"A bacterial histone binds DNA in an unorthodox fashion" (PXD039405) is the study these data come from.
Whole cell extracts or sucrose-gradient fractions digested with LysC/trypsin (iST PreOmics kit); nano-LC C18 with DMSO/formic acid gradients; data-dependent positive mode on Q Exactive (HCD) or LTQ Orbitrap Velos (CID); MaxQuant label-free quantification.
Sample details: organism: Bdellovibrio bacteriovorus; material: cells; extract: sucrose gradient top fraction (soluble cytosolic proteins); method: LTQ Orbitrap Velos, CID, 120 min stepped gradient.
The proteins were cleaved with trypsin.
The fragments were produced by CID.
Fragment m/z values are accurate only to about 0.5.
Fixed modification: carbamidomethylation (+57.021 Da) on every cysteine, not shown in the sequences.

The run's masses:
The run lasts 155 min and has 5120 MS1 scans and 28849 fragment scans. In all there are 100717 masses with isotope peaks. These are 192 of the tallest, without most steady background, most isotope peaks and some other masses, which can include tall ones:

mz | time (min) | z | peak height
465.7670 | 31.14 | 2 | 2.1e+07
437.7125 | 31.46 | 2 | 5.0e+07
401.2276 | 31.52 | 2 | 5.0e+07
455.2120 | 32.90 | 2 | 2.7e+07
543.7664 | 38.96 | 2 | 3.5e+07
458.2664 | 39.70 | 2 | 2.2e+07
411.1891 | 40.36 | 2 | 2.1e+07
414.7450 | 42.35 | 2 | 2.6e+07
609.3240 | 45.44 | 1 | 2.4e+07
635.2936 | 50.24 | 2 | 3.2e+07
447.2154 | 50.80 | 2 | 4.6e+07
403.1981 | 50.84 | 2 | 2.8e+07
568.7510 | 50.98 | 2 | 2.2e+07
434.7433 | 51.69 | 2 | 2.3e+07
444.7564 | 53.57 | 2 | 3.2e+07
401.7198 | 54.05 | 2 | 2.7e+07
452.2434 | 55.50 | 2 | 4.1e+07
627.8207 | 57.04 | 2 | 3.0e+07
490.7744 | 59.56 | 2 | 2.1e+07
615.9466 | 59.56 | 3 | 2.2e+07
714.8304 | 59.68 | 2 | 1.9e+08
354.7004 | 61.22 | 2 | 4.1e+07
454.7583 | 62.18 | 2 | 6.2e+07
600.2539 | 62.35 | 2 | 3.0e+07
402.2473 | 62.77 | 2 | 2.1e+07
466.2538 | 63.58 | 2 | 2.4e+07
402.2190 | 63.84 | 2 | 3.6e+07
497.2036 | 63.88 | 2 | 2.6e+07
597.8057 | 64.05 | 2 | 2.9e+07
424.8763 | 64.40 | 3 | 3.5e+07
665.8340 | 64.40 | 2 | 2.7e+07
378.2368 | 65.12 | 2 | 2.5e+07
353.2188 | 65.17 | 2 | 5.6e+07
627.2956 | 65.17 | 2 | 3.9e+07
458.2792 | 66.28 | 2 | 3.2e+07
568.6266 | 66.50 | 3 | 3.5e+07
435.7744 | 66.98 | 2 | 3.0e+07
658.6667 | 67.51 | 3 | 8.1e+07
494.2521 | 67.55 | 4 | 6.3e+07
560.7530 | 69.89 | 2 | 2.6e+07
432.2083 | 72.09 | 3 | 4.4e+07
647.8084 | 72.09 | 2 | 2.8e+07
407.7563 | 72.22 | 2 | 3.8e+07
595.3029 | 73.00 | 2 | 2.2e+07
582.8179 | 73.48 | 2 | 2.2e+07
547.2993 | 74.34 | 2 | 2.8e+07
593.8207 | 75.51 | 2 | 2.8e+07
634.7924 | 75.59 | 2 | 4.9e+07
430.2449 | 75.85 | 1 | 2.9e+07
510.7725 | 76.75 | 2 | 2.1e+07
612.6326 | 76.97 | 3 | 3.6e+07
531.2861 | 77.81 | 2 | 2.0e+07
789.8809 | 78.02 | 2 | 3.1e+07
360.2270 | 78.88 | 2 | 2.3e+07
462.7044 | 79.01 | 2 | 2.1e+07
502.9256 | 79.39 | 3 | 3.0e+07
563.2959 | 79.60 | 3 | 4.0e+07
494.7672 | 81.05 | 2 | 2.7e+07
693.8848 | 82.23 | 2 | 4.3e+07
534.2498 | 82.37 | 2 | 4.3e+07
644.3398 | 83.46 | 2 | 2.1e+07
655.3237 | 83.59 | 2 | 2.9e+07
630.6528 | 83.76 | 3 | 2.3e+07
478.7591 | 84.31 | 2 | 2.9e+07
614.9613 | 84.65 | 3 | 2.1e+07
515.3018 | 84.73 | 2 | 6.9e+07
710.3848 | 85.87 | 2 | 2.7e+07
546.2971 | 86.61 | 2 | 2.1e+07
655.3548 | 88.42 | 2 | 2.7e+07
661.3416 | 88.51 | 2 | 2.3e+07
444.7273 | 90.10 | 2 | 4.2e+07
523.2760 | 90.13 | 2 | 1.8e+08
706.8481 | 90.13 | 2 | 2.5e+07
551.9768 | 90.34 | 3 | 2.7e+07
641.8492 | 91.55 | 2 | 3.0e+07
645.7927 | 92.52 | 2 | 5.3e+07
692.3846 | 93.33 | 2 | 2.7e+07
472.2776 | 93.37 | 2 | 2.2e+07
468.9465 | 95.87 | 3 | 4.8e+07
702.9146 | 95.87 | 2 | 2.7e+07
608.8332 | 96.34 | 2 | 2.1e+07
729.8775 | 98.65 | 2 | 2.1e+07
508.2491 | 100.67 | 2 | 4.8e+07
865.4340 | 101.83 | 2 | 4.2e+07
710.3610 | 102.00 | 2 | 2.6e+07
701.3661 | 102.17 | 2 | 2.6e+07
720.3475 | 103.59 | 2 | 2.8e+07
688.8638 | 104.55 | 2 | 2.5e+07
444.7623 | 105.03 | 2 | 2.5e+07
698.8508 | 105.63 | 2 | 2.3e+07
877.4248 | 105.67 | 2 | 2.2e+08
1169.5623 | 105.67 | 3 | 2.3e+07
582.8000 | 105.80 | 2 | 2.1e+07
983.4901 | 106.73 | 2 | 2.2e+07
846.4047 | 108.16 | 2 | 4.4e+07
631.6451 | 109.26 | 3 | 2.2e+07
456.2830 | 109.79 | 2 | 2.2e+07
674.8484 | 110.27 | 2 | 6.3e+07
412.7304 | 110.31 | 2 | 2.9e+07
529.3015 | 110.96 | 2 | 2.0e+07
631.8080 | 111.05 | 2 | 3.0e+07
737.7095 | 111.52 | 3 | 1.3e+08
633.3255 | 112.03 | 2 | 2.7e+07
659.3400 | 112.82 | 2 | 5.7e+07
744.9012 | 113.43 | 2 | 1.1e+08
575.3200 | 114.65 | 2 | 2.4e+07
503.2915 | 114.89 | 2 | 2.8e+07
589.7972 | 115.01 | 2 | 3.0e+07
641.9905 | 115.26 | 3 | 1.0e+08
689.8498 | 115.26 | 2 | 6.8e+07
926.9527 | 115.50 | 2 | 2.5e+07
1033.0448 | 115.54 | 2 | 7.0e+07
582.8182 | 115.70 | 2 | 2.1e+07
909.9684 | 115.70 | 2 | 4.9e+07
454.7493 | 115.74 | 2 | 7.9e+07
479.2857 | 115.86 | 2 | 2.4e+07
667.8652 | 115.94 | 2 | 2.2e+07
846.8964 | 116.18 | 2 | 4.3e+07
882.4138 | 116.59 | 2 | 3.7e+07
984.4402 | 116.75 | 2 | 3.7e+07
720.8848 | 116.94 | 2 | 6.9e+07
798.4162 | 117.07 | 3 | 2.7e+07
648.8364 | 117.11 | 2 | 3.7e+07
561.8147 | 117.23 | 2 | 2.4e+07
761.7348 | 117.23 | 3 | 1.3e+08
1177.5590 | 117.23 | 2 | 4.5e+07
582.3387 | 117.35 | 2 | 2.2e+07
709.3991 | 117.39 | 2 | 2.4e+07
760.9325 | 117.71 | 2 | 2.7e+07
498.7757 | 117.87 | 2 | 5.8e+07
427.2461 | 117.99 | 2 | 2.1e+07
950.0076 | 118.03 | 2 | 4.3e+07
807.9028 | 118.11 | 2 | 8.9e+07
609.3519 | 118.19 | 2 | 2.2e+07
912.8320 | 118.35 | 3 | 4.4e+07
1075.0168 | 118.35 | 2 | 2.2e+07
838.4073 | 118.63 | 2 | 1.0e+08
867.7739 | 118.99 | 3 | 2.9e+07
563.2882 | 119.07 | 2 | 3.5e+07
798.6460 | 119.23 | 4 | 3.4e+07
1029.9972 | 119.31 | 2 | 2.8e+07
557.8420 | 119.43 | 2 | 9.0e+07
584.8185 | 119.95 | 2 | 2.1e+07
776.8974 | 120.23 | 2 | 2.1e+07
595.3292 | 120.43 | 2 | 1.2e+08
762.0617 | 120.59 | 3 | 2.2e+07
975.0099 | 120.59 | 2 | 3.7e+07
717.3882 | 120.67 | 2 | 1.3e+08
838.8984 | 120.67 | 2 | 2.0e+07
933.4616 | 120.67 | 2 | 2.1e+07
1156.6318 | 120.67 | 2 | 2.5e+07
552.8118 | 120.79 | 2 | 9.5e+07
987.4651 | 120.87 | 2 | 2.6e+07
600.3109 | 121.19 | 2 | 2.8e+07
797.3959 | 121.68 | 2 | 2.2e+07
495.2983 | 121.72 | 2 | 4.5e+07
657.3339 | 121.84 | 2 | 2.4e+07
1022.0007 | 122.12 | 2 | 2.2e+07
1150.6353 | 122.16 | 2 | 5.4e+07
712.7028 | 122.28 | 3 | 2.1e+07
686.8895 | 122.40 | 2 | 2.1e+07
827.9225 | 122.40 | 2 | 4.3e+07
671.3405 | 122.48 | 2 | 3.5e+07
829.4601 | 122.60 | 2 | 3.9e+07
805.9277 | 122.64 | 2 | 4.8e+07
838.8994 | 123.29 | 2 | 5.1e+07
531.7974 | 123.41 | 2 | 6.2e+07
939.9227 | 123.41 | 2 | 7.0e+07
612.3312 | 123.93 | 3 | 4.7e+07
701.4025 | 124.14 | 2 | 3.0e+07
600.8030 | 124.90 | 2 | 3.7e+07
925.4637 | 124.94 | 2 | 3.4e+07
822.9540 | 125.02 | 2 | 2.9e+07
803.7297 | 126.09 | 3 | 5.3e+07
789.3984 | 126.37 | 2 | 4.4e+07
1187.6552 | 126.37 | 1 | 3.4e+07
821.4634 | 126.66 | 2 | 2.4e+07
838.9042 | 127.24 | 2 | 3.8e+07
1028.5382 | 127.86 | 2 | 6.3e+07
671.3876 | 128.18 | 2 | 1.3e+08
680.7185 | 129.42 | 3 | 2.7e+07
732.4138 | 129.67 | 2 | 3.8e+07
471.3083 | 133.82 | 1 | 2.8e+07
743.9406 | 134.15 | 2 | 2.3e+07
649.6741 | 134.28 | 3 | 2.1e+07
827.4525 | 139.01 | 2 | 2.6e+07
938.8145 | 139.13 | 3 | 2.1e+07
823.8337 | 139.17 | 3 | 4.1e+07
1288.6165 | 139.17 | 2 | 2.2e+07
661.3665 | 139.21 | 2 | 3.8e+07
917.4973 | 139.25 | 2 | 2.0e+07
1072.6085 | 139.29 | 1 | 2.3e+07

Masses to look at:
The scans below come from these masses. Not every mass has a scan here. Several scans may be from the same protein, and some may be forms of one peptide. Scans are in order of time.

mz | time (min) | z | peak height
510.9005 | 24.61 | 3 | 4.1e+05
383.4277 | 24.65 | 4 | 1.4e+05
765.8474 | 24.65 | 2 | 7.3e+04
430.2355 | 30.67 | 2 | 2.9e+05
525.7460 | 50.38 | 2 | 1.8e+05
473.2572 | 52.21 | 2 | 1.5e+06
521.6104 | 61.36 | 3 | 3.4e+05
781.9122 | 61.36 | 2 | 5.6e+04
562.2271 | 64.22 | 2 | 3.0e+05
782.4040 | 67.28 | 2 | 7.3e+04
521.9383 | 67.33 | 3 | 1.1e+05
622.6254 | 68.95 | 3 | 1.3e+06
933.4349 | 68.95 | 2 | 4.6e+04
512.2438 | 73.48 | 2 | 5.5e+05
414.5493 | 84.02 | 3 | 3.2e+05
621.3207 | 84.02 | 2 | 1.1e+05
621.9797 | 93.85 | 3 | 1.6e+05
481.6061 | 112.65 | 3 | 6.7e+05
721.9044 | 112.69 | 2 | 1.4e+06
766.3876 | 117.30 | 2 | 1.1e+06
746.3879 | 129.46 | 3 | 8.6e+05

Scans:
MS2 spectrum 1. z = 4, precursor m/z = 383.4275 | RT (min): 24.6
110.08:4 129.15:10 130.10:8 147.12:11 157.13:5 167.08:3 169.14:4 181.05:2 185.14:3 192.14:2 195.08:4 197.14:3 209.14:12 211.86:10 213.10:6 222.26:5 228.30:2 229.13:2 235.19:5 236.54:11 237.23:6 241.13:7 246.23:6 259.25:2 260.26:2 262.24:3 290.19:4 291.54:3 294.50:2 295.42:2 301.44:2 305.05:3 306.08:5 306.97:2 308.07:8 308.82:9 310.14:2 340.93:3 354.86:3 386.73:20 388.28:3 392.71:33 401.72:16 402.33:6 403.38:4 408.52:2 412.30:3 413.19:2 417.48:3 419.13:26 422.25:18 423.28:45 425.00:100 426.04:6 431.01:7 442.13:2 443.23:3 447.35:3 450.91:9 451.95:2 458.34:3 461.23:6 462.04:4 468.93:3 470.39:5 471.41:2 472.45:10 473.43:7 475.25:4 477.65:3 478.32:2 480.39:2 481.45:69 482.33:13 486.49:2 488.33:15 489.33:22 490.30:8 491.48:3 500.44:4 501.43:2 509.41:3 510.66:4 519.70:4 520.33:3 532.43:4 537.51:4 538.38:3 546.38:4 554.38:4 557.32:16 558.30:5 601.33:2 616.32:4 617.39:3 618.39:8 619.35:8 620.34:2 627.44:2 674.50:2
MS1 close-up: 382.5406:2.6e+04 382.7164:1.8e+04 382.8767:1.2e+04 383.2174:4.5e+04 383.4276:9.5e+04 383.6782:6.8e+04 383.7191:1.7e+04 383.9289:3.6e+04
Ranked matches:
1) EEPHVHSVGHCSR - 99%
Protein: Valine--tRNA ligase (valS, Q6MQK8)
Ions assigned: 110.08: H immonium, 211.86: y(3)^2, 308.82: y(5)^2, 392.71: y(10)^3, 401.72: y(7)^2, 422.25: y(3), 425.00: y(11)^3, 616.32: y(5)

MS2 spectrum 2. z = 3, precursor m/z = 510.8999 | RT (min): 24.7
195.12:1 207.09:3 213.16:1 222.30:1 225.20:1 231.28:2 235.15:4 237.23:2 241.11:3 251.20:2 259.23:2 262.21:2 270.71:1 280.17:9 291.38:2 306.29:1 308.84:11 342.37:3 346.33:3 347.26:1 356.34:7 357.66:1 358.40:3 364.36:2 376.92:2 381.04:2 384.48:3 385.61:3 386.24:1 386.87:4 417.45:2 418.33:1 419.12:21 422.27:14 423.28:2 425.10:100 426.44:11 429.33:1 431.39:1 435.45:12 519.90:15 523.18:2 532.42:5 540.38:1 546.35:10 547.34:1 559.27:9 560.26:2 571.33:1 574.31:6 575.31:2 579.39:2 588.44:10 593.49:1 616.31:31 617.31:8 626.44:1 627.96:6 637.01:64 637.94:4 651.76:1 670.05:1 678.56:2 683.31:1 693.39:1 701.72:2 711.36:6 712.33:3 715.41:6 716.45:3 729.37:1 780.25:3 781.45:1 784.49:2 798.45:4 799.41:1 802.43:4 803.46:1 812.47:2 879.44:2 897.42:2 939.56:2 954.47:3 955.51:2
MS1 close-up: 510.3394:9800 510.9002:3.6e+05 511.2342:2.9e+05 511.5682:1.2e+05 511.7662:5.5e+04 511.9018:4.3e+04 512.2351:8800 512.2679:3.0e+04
The same neutral mass as scan 1, in a different charge state and at about the same time. Recurring here: that scan's y(3), y(5), y(5)^2 and y(11)^3.
Ranked matches:
1) EEPHVHSVGHCSR - 99%
Protein: Valine--tRNA ligase (valS, Q6MQK8)
Ions assigned: 241.11: b(2)-H2O, 259.23: b(2), 262.21: y(2), 280.17: y(4)^2, 308.84: y(5)^2, 358.40: y(6)^2, 419.12: y(11)-H2O^3, 422.27: y(3), 423.28: y(3) M+1, 425.10: y(11)^3, 519.90: y(9)^2, 546.35: b(10)-H2O^2, 559.27: y(4), 560.26: y(4) M+1, 574.31: b(5)-H2O, 575.31: b(5)-H2O M+1, 588.44: y(10)^2, 616.31: y(5), 617.31: y(5) M+1, 637.01: y(11)^2, 711.36: b(6)-H2O, 712.33: b(6)-H2O M+1, 715.41: y(6), 716.45: y(6) M+1, 798.45: b(7)-H2O, 799.41: b(7)-H2O M+1, 802.43: y(7), 803.46: y(7) M+1, 954.47: b(9)-H2O, 955.51: b(9)-H2O M+1

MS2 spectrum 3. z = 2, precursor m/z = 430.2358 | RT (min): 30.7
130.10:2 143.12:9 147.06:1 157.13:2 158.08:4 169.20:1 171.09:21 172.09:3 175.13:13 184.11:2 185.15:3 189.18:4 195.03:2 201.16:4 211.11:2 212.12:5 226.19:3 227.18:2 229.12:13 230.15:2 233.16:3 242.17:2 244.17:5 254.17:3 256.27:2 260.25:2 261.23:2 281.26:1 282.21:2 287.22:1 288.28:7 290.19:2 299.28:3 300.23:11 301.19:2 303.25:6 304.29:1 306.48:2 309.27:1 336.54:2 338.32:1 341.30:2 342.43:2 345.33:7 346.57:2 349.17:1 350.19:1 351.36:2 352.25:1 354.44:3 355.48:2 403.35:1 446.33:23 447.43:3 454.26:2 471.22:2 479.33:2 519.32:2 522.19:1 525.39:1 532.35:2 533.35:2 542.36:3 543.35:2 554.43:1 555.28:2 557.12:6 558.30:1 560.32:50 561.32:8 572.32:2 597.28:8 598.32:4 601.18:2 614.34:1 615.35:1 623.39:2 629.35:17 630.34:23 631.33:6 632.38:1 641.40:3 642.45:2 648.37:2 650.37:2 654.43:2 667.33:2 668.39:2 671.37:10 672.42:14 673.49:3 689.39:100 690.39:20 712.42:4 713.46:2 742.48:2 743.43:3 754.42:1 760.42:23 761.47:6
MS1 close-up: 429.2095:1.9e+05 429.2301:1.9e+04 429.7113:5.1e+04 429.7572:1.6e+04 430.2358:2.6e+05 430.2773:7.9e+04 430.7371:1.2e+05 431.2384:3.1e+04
Ranked matches:
1) VAENGTIR - 99%
Protein: Valine--tRNA ligase (valS, Q6MQK8)
Ions assigned: 143.12: a(2), 157.13: y(1)-H2O, 158.08: y(1)-NH3, 171.09: b(2), 175.13: y(1), 288.28: y(2), 300.23: b(3), 446.33: y(4), 447.43: y(4) M+1, 542.36: y(5)-H2O, 560.32: y(5), 561.32: y(5) M+1, 671.37: y(6)-H2O, 672.42: y(6)-NH3, 673.49: y(6)-NH3 M+1, 689.39: y(6), 690.39: y(6) M+1, 743.43: y(7)-NH3, 760.42: y(7), 761.47: y(7) M+1

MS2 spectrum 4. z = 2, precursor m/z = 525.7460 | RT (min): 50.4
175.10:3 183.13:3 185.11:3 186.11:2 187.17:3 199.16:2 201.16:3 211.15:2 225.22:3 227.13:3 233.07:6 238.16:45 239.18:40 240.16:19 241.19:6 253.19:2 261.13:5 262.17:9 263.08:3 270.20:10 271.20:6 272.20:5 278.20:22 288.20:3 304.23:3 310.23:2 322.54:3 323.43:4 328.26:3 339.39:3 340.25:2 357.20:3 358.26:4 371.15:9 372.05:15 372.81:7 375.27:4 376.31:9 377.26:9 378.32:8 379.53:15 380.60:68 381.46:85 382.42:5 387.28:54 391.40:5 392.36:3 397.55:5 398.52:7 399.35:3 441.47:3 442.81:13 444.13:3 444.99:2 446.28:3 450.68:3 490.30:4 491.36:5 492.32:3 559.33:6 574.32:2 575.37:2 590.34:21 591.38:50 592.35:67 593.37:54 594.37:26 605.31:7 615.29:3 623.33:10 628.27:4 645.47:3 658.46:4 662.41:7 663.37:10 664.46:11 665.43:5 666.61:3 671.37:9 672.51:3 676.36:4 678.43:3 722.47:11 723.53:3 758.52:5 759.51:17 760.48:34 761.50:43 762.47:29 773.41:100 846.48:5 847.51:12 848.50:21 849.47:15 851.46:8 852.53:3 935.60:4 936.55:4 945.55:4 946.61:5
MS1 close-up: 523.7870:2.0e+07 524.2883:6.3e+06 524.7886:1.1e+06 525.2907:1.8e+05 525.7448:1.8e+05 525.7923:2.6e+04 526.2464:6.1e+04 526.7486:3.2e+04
Ranked matches:
1) YNPADVESR - 99%
Protein: Valine--tRNA ligase (valS, Q6MQK8)
Ions assigned: 175.10: y(1), 261.13: b(2)-NH3, 262.17: y(2), 278.20: b(2), 357.20: b(3)-H2O, 358.26: b(3)-NH3, 375.27: b(3), 387.28: y(7)^2, 446.28: b(4), 490.30: y(4), 605.31: y(5), 676.36: y(6), 773.41: y(7)

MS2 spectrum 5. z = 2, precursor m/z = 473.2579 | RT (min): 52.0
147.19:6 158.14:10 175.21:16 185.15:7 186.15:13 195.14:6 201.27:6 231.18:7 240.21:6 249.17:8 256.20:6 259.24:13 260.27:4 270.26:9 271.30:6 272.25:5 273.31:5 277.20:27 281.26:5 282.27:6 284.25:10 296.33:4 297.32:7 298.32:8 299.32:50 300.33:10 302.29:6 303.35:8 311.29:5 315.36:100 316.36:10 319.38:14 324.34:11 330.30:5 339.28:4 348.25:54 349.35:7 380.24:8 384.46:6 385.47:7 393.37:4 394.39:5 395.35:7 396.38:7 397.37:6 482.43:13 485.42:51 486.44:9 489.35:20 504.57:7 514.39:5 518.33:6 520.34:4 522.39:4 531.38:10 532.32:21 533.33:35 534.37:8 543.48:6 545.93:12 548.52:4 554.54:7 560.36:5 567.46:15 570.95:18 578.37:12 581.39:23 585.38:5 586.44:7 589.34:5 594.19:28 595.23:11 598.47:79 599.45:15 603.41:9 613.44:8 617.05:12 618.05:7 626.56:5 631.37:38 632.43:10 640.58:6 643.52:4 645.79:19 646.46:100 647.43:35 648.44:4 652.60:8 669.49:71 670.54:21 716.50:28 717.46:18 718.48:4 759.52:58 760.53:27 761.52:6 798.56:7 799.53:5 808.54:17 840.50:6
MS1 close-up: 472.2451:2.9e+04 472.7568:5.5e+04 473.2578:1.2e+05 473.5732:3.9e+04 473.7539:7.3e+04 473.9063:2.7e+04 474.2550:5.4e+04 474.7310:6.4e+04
Ranked matches:
1) M(+15.99)EALAVPAK - 99%
Protein: Valine--tRNA ligase (valS, Q6MQK8)
Ions assigned: 147.19: y(1), 249.17: a(2), 259.24: b(2)-H2O, 277.20: b(2), 297.32: y(3)-H2O, 315.36: y(3), 348.25: b(3), 485.42: y(5), 486.44: y(5) M+1, 514.39: b(5)-H2O, 532.32: b(5), 598.47: y(6), 599.45: y(6) M+1, 603.41: a(6), 613.44: b(6)-H2O, 631.37: b(6), 632.43: b(6) M+1, 669.49: y(7), 670.54: y(7) M+1, 798.56: y(8), 799.53: b(8)

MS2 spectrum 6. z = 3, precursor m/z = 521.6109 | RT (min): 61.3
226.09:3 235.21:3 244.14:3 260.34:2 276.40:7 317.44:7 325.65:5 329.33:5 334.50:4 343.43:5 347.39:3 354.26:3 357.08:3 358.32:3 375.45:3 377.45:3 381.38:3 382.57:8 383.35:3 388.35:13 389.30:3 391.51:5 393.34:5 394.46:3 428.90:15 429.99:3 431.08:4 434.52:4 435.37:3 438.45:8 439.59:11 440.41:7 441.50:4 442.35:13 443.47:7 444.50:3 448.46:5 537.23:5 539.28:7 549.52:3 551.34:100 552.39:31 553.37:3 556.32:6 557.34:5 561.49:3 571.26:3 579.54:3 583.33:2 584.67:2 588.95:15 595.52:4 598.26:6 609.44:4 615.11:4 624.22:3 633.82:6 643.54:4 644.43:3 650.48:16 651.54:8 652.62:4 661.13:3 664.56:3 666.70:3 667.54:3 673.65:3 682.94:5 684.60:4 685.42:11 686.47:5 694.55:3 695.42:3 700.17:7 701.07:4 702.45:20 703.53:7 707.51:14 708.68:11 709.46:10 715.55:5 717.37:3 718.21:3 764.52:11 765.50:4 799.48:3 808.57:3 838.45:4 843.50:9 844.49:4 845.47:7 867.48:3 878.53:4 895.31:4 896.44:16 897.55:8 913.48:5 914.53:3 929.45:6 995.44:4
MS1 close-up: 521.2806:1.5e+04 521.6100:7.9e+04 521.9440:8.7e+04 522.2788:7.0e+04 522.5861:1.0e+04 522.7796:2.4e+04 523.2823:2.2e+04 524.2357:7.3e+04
Ranked matches:
1) KAEINENGGVYAGLK - 99%
Protein: Valine--tRNA ligase (valS, Q6MQK8)
Ions assigned: 260.34: y(2), 329.33: b(3), 382.57: y(8)^2, 388.35: y(4), 389.30: y(4) M+1, 428.90: b(8)^2, 439.59: y(9)^2, 442.35: b(4), 551.34: y(5), 552.39: y(5) M+1, 556.32: b(5), 650.48: y(6), 651.54: y(6) M+1, 685.42: b(6), 686.47: b(6) M+1, 707.51: y(7), 764.52: y(8), 765.50: y(8) M+1, 799.48: b(7), 878.53: y(9), 896.44: b(9)-NH3, 897.55: b(9)-NH3 M+1, 913.48: b(9), 914.53: b(9) M+1

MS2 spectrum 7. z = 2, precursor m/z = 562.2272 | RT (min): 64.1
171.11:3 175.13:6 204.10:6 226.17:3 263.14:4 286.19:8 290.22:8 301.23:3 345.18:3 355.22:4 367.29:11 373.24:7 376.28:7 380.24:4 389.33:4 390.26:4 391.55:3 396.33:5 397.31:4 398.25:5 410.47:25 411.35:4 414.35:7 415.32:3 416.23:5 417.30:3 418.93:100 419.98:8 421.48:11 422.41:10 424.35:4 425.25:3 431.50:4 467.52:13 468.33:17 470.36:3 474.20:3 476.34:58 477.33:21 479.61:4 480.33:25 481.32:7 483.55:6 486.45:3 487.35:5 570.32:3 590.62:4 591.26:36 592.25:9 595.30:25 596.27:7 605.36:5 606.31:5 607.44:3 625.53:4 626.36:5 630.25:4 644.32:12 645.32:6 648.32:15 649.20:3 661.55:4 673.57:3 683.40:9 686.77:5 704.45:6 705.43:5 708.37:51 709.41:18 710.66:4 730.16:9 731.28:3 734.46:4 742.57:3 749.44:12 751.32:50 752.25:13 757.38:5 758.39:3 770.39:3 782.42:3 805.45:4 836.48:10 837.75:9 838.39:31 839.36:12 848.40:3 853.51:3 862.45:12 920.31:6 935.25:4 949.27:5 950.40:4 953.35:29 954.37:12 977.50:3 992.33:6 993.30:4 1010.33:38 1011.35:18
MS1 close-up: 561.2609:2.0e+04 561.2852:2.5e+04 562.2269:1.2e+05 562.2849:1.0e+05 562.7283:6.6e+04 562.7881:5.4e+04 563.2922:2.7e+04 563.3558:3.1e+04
Ranked matches:
1) LGDSCDWDR - 99%
Protein: Valine--tRNA ligase (valS, Q6MQK8)
Ions assigned: 171.11: b(2), 175.13: y(1), 286.19: b(3), 290.22: y(2), 355.22: b(4)-H2O, 367.29: y(5)-H2O^2, 373.24: b(4), 468.33: y(7)-H2O^2, 476.34: y(3), 591.26: y(4), 592.25: y(4) M+1, 630.25: b(6)-H2O, 648.32: b(6), 649.20: b(6) M+1, 751.32: y(5), 752.25: y(5) M+1, 838.39: y(6), 839.36: y(6) M+1, 949.27: b(8), 950.40: b(8) M+1, 953.35: y(7), 954.37: y(7) M+1, 992.33: y(8)-H2O, 1010.33: y(8), 1011.35: y(8) M+1

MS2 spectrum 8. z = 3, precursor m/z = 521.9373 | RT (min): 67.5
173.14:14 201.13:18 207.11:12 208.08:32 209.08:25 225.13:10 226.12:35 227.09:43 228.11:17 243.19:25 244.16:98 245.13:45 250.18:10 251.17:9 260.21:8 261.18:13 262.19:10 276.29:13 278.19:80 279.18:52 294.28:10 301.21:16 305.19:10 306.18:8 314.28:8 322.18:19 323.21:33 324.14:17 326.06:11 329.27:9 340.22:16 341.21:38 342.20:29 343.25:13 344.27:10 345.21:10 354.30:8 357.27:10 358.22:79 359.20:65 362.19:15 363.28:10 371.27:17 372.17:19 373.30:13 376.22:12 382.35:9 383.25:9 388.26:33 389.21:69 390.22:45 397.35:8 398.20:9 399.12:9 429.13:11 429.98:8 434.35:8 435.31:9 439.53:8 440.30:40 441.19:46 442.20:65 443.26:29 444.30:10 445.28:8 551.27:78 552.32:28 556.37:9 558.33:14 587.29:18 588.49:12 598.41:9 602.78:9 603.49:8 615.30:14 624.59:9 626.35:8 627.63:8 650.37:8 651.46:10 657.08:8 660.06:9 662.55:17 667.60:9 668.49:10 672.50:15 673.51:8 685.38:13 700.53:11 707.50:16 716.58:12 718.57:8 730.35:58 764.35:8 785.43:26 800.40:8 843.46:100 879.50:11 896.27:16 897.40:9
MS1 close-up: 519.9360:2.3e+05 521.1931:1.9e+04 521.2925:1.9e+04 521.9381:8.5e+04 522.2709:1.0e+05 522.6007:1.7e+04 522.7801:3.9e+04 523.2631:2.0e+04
Compared with scan 6, the neutral mass is about 0.98 Da heavier. Recurring here: that scan's b(6), b(8)^2, y(2), y(4), y(5), y(6), y(7) and y(8).
Ranked matches:
1) KAEINEN(+0.98)GGVYAGLK - 98%
Protein: Valine--tRNA ligase (valS, Q6MQK8)
Ions assigned: 260.21: y(2), 301.21: a(3), 329.27: b(3), 354.30: y(7)^2, 388.26: y(4), 429.13: b(8)^2, 440.30: y(9)^2, 442.20: b(4), 551.27: y(5), 552.32: y(5) M+1, 556.37: b(5), 650.37: y(6), 685.38: b(6), 707.50: y(7), 718.57: y(14)^2, 764.35: y(8), 800.40: b(7), 879.50: y(9)

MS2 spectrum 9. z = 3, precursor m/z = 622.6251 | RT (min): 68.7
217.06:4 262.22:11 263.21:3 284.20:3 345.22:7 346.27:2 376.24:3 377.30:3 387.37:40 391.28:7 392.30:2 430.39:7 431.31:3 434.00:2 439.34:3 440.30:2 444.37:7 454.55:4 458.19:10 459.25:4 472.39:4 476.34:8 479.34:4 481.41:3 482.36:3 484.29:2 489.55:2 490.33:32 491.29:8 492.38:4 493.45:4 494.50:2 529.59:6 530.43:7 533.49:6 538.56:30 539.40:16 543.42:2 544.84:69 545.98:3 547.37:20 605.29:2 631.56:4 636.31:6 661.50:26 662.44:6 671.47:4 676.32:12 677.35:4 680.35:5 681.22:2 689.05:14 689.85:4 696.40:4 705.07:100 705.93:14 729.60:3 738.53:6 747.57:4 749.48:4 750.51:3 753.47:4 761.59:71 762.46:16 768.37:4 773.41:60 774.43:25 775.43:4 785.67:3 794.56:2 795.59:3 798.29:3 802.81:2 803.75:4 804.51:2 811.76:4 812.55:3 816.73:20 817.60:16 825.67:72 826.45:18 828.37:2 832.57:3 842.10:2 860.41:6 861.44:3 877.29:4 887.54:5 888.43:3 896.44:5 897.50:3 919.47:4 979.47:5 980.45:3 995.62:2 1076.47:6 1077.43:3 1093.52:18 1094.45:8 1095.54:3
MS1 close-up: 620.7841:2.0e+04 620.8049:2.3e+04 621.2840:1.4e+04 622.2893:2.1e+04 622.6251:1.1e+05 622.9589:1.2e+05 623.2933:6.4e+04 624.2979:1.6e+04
Compared with scan 4, the neutral mass is about 815.38 Da heavier. Recurring here: that scan's y(2), y(4), y(5), y(6), y(7) and y(7)^2. Moved by the same mass: that scan's b(2) to 1093.52 (b(9) here).
Ranked matches:
1) SEQLSDRYNPADVESR - 99%
Protein: Valine--tRNA ligase (valS, Q6MQK8)
Ions assigned: 217.06: b(2), 262.22: y(2), 345.22: b(3), 387.37: y(7)^2, 391.28: y(3), 392.30: y(3) M+1, 458.19: b(4), 490.33: y(4), 491.29: y(4) M+1, 538.56: b(9)-H2O^2, 547.37: b(9)^2, 605.29: y(5), 661.50: y(11)^2, 676.32: y(6), 677.35: y(6) M+1, 689.05: b(12)^2, 705.07: y(12)^2, 761.59: y(13)^2, 773.41: y(7), 774.43: y(7) M+1, 825.67: y(14)^2, 887.54: y(8), 888.43: y(8) M+1, 979.47: b(8), 980.45: b(8) M+1, 1093.52: b(9), 1094.45: b(9) M+1

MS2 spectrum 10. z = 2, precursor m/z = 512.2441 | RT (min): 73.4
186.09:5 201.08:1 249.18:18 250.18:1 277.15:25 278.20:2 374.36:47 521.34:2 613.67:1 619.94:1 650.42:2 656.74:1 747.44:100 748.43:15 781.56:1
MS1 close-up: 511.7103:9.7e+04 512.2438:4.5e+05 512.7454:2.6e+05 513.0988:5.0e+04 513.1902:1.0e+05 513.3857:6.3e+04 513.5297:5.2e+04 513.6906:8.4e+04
Ranked matches:
1) FEPESWTK - 90%
Protein: Valine--tRNA ligase (valS, Q6MQK8)
Ions assigned: 249.18: a(2), 277.15: b(2), 374.36: y(6)^2 or b(3), 747.44: y(6), 748.43: y(6) M+1

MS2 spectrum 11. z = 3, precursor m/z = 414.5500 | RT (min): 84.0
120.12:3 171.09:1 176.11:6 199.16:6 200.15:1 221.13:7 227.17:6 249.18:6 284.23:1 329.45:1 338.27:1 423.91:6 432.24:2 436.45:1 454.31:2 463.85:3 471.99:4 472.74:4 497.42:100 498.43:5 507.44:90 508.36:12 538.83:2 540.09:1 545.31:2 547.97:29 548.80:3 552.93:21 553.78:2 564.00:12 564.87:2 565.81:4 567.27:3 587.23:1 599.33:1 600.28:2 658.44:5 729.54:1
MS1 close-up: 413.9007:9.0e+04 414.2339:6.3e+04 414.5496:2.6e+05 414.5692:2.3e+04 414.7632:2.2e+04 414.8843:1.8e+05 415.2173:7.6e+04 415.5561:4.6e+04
Ranked matches:
1) FTFAAHLYSGK - 99%
Protein: Valine--tRNA ligase (valS, Q6MQK8)
Ions assigned: 221.13: a(2), 249.18: b(2), 423.91: y(8)^2, 454.31: y(4), 497.42: y(9)^2, 538.83: y(10)-H2O^2, 547.97: y(10)^2, 567.27: y(5)

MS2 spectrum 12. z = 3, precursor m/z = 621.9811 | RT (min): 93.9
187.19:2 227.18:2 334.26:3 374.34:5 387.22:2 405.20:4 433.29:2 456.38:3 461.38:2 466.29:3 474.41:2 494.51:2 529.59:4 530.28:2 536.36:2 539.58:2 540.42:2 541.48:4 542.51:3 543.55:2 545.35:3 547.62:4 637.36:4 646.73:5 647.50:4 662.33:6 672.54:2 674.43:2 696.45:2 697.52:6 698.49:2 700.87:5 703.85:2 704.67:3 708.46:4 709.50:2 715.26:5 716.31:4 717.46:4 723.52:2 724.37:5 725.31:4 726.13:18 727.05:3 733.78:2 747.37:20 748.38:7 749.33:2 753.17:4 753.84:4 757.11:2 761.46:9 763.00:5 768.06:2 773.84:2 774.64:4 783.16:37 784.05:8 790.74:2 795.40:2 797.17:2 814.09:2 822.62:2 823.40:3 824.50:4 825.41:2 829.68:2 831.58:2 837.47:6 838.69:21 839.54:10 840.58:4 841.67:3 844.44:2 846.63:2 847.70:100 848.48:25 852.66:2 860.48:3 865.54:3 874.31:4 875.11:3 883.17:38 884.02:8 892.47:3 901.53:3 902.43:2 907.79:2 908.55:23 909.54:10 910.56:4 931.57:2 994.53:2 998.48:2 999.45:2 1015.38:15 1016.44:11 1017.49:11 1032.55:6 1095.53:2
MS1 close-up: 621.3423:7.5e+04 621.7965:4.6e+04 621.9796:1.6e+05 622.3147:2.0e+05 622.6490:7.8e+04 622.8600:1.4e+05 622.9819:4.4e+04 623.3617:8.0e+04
Ranked matches:
1) VAENGTIRFEPESWTK - 95%
Protein: Valine--tRNA ligase (valS, Q6MQK8)
Ions assigned: 697.52: y(11)^2, 726.13: y(12)^2, 747.37: y(6), 748.38: y(6) M+1, 783.16: y(13)^2, 838.69: y(14)-H2O^2, 847.70: y(14)^2, 883.17: y(15)^2

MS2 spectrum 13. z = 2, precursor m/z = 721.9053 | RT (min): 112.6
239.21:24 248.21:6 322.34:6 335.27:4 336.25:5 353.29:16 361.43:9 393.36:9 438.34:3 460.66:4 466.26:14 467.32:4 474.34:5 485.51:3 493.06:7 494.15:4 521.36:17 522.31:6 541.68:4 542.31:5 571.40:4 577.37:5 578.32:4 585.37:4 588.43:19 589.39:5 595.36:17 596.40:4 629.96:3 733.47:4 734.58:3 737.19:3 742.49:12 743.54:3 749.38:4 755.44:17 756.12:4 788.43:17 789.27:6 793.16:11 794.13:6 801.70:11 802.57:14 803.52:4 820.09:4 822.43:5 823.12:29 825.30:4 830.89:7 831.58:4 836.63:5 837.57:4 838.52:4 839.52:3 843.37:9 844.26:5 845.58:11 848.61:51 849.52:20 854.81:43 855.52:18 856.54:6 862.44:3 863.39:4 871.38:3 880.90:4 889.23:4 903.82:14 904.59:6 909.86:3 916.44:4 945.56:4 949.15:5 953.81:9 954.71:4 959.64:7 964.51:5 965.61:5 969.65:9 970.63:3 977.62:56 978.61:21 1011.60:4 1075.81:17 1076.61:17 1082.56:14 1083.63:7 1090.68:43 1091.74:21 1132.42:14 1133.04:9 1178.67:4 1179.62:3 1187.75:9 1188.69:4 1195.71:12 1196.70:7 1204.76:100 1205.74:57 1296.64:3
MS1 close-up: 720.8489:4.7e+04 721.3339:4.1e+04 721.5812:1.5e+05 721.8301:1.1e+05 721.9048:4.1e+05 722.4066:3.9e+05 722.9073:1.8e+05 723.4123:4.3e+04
Ranked matches:
1) THNLEFINILTK - 99%
Protein: Valine--tRNA ligase (valS, Q6MQK8)
Ions assigned: 239.21: b(2), 248.21: y(2), 335.27: b(3)-H2O, 336.25: b(3)-NH3, 353.29: b(3), 361.43: y(3), 438.34: a(4), 466.26: b(4), 467.32: b(4) M+1, 474.34: y(4), 571.40: y(5)-NH3, 577.37: b(5)-H2O, 588.43: y(5), 589.39: y(5) M+1, 595.36: b(5), 596.40: b(5) M+1, 742.49: b(6), 743.54: b(6) M+1, 831.58: y(7)-NH3, 838.52: b(7)-NH3, 848.61: y(7), 849.52: y(7) M+1, 855.52: b(7), 856.54: b(7) M+1, 959.64: y(8)-H2O, 969.65: b(8), 970.63: b(8) M+1, 977.62: y(8), 978.61: y(8) M+1, 1082.56: b(9), 1083.63: b(9) M+1, 1090.68: y(9), 1091.74: y(9) M+1, 1178.67: b(10)-NH3, 1179.62: b(10)-NH3 M+1, 1187.75: y(10)-NH3, 1188.69: y(10)-NH3 M+1, 1195.71: b(10), 1196.70: b(10) M+1, 1204.76: y(10), 1205.74: y(10) M+1

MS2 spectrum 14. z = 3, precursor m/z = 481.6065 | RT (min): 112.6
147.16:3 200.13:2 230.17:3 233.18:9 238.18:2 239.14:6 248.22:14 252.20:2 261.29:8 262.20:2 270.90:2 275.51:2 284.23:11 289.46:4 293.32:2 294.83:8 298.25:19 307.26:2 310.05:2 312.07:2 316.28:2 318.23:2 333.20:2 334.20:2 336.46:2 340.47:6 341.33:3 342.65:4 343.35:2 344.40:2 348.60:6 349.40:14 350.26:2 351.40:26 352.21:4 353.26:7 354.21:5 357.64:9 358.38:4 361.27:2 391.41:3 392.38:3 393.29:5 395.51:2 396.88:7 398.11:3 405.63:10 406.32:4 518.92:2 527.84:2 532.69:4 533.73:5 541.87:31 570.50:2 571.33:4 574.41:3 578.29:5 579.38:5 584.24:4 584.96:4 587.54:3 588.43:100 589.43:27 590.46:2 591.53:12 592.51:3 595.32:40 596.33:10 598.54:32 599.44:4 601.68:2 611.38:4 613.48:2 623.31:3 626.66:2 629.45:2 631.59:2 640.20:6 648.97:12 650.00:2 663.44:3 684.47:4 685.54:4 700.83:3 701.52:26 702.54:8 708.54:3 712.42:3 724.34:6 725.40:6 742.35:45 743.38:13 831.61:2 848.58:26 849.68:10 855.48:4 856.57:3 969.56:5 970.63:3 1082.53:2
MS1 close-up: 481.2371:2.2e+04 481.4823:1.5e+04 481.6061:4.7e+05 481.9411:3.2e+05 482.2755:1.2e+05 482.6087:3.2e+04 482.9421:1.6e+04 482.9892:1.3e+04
The same neutral mass as scan 13, in a different charge state and at about the same time. Shared peaks include that scan's b(6), b(7), b(8), b(9), y(2), y(3), y(5) and y(7).
Ranked matches:
1) THNLEFINILTK - 99%
Protein: Valine--tRNA ligase (valS, Q6MQK8)
Ions assigned: 147.16: y(1), 230.17: y(2)-H2O, 239.14: b(2), 248.22: y(2), 298.25: b(5)^2, 351.40: y(6)^2, 353.26: b(3), 361.27: y(3), 541.87: b(9)^2, 578.29: b(5)-NH3, 588.43: y(5), 589.43: y(5) M+1, 595.32: b(5), 596.33: b(5) M+1, 598.54: b(10)^2, 648.97: b(11)^2, 701.52: y(6), 702.54: y(6) M+1, 724.34: b(6)-H2O, 742.35: b(6), 743.38: b(6) M+1, 848.58: y(7), 849.68: y(7) M+1, 855.48: b(7), 969.56: b(8), 970.63: b(8) M+1, 1082.53: b(9)

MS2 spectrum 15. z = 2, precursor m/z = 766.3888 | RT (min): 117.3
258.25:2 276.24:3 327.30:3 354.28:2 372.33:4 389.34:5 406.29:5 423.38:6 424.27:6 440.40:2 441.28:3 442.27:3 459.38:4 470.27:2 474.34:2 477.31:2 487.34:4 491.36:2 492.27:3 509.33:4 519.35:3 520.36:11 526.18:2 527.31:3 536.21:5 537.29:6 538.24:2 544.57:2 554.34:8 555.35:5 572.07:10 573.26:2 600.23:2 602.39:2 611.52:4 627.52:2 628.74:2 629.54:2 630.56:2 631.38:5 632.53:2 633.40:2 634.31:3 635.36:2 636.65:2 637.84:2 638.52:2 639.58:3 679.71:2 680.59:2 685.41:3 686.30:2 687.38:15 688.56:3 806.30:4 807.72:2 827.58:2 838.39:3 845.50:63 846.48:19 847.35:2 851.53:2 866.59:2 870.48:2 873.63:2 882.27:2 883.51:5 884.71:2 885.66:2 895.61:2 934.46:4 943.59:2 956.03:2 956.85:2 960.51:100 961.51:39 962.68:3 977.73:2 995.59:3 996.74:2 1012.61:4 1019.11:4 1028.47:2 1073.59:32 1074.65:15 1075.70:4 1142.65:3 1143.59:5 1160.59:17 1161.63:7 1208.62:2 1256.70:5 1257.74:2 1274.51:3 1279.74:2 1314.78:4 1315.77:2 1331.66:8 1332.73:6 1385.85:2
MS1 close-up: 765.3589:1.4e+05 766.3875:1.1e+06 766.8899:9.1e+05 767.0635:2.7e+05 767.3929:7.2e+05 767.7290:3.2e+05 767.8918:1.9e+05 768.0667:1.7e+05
Ranked matches:
1) SLGNSIDPVEMIEK - 99%
Protein: Valine--tRNA ligase (valS, Q6MQK8)
Ions assigned: 276.24: y(2), 389.34: y(3), 441.28: b(5)-H2O, 459.38: b(5), 520.36: y(4), 537.29: y(9)^2, 554.34: b(6)-H2O, 572.07: y(10)-H2O^2, 631.38: y(5)-H2O, 632.53: y(5)-H2O M+1, 687.38: b(7), 688.56: b(7) M+1, 845.50: y(7), 846.48: y(7) M+1, 883.51: b(9), 960.51: y(8), 961.51: y(8) M+1, 995.59: b(10)-NH3, 996.74: b(10)-NH3 M+1, 1012.61: b(10), 1073.59: y(9), 1074.65: y(9) M+1, 1142.65: y(10)-H2O, 1160.59: y(10), 1161.63: y(10) M+1, 1331.66: y(12), 1332.73: y(12) M+1

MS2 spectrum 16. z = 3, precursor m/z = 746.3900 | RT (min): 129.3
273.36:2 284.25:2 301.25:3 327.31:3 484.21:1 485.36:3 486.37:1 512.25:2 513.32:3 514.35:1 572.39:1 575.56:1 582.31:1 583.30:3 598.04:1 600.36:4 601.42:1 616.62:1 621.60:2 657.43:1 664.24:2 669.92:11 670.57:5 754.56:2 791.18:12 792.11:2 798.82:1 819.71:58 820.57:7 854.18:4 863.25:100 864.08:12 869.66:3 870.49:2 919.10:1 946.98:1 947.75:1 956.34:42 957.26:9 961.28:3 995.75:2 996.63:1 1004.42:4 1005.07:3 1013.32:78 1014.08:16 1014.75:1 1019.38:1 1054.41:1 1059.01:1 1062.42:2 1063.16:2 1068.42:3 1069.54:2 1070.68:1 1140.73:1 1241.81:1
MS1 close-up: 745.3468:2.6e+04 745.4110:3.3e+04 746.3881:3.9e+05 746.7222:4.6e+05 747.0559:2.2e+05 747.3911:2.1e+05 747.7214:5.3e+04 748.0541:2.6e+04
Ranked matches:
1) LVNWSGPLETAISDLEVEHK - 99%
Protein: Valine--tRNA ligase (valS, Q6MQK8)
Ions assigned: 327.31: b(3), 485.36: a(4), 513.32: b(4), 514.35: b(4) M+1, 583.30: b(5)-NH3, 600.36: b(5), 601.42: b(5) M+1, 621.60: y(11)^2, 669.92: y(18)-H2O^3, 791.18: y(14)^2, 819.71: y(15)^2, 863.25: y(16)^2, 869.66: y(7), 870.49: y(7) M+1, 956.34: y(8) or y(17)^2, 1013.32: y(18)^2

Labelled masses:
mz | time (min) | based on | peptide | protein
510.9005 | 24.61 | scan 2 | EEPHVHSVGHCSR | valS
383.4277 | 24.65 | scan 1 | EEPHVHSVGHCSR | valS
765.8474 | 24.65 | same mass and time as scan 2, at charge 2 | EEPHVHSVGHCSR | valS
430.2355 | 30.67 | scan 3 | VAENGTIR | valS
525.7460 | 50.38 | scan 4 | YNPADVESR | valS
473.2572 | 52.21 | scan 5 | M(+15.99)EALAVPAK | valS
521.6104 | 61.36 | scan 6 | KAEINENGGVYAGLK | valS
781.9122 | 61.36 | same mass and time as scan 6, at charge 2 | KAEINENGGVYAGLK | valS
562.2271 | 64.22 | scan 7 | LGDSCDWDR | valS
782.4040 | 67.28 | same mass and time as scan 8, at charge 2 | KAEINEN(+0.98)GGVYAGLK | valS
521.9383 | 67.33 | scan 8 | KAEINEN(+0.98)GGVYAGLK | valS
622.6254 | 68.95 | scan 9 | SEQLSDRYNPADVESR | valS
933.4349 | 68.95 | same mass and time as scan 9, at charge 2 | SEQLSDRYNPADVESR | valS
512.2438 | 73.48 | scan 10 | FEPESWTK | valS
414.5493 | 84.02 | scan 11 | FTFAAHLYSGK | valS
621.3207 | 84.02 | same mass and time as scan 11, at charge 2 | FTFAAHLYSGK | valS
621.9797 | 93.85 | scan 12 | VAENGTIRFEPESWTK | valS
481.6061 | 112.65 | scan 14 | THNLEFINILTK | valS
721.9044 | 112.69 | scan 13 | THNLEFINILTK | valS
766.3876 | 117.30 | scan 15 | SLGNSIDPVEMIEK | valS
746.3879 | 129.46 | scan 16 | LVNWSGPLETAISDLEVEHK | valS

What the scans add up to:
- Scans 1, 2, 3, 4, 5, 6, 7, 8, 9, 10, 11, 12, 13, 14, 15 and 16: 13 peptides of Valine--tRNA ligase (valS, Q6MQK8). These scans cover residues 4-19, 137-145, 177-196, 291-317, 338-350, 367-375, 377-392, 531-544 and 552-562 of its 894 residues.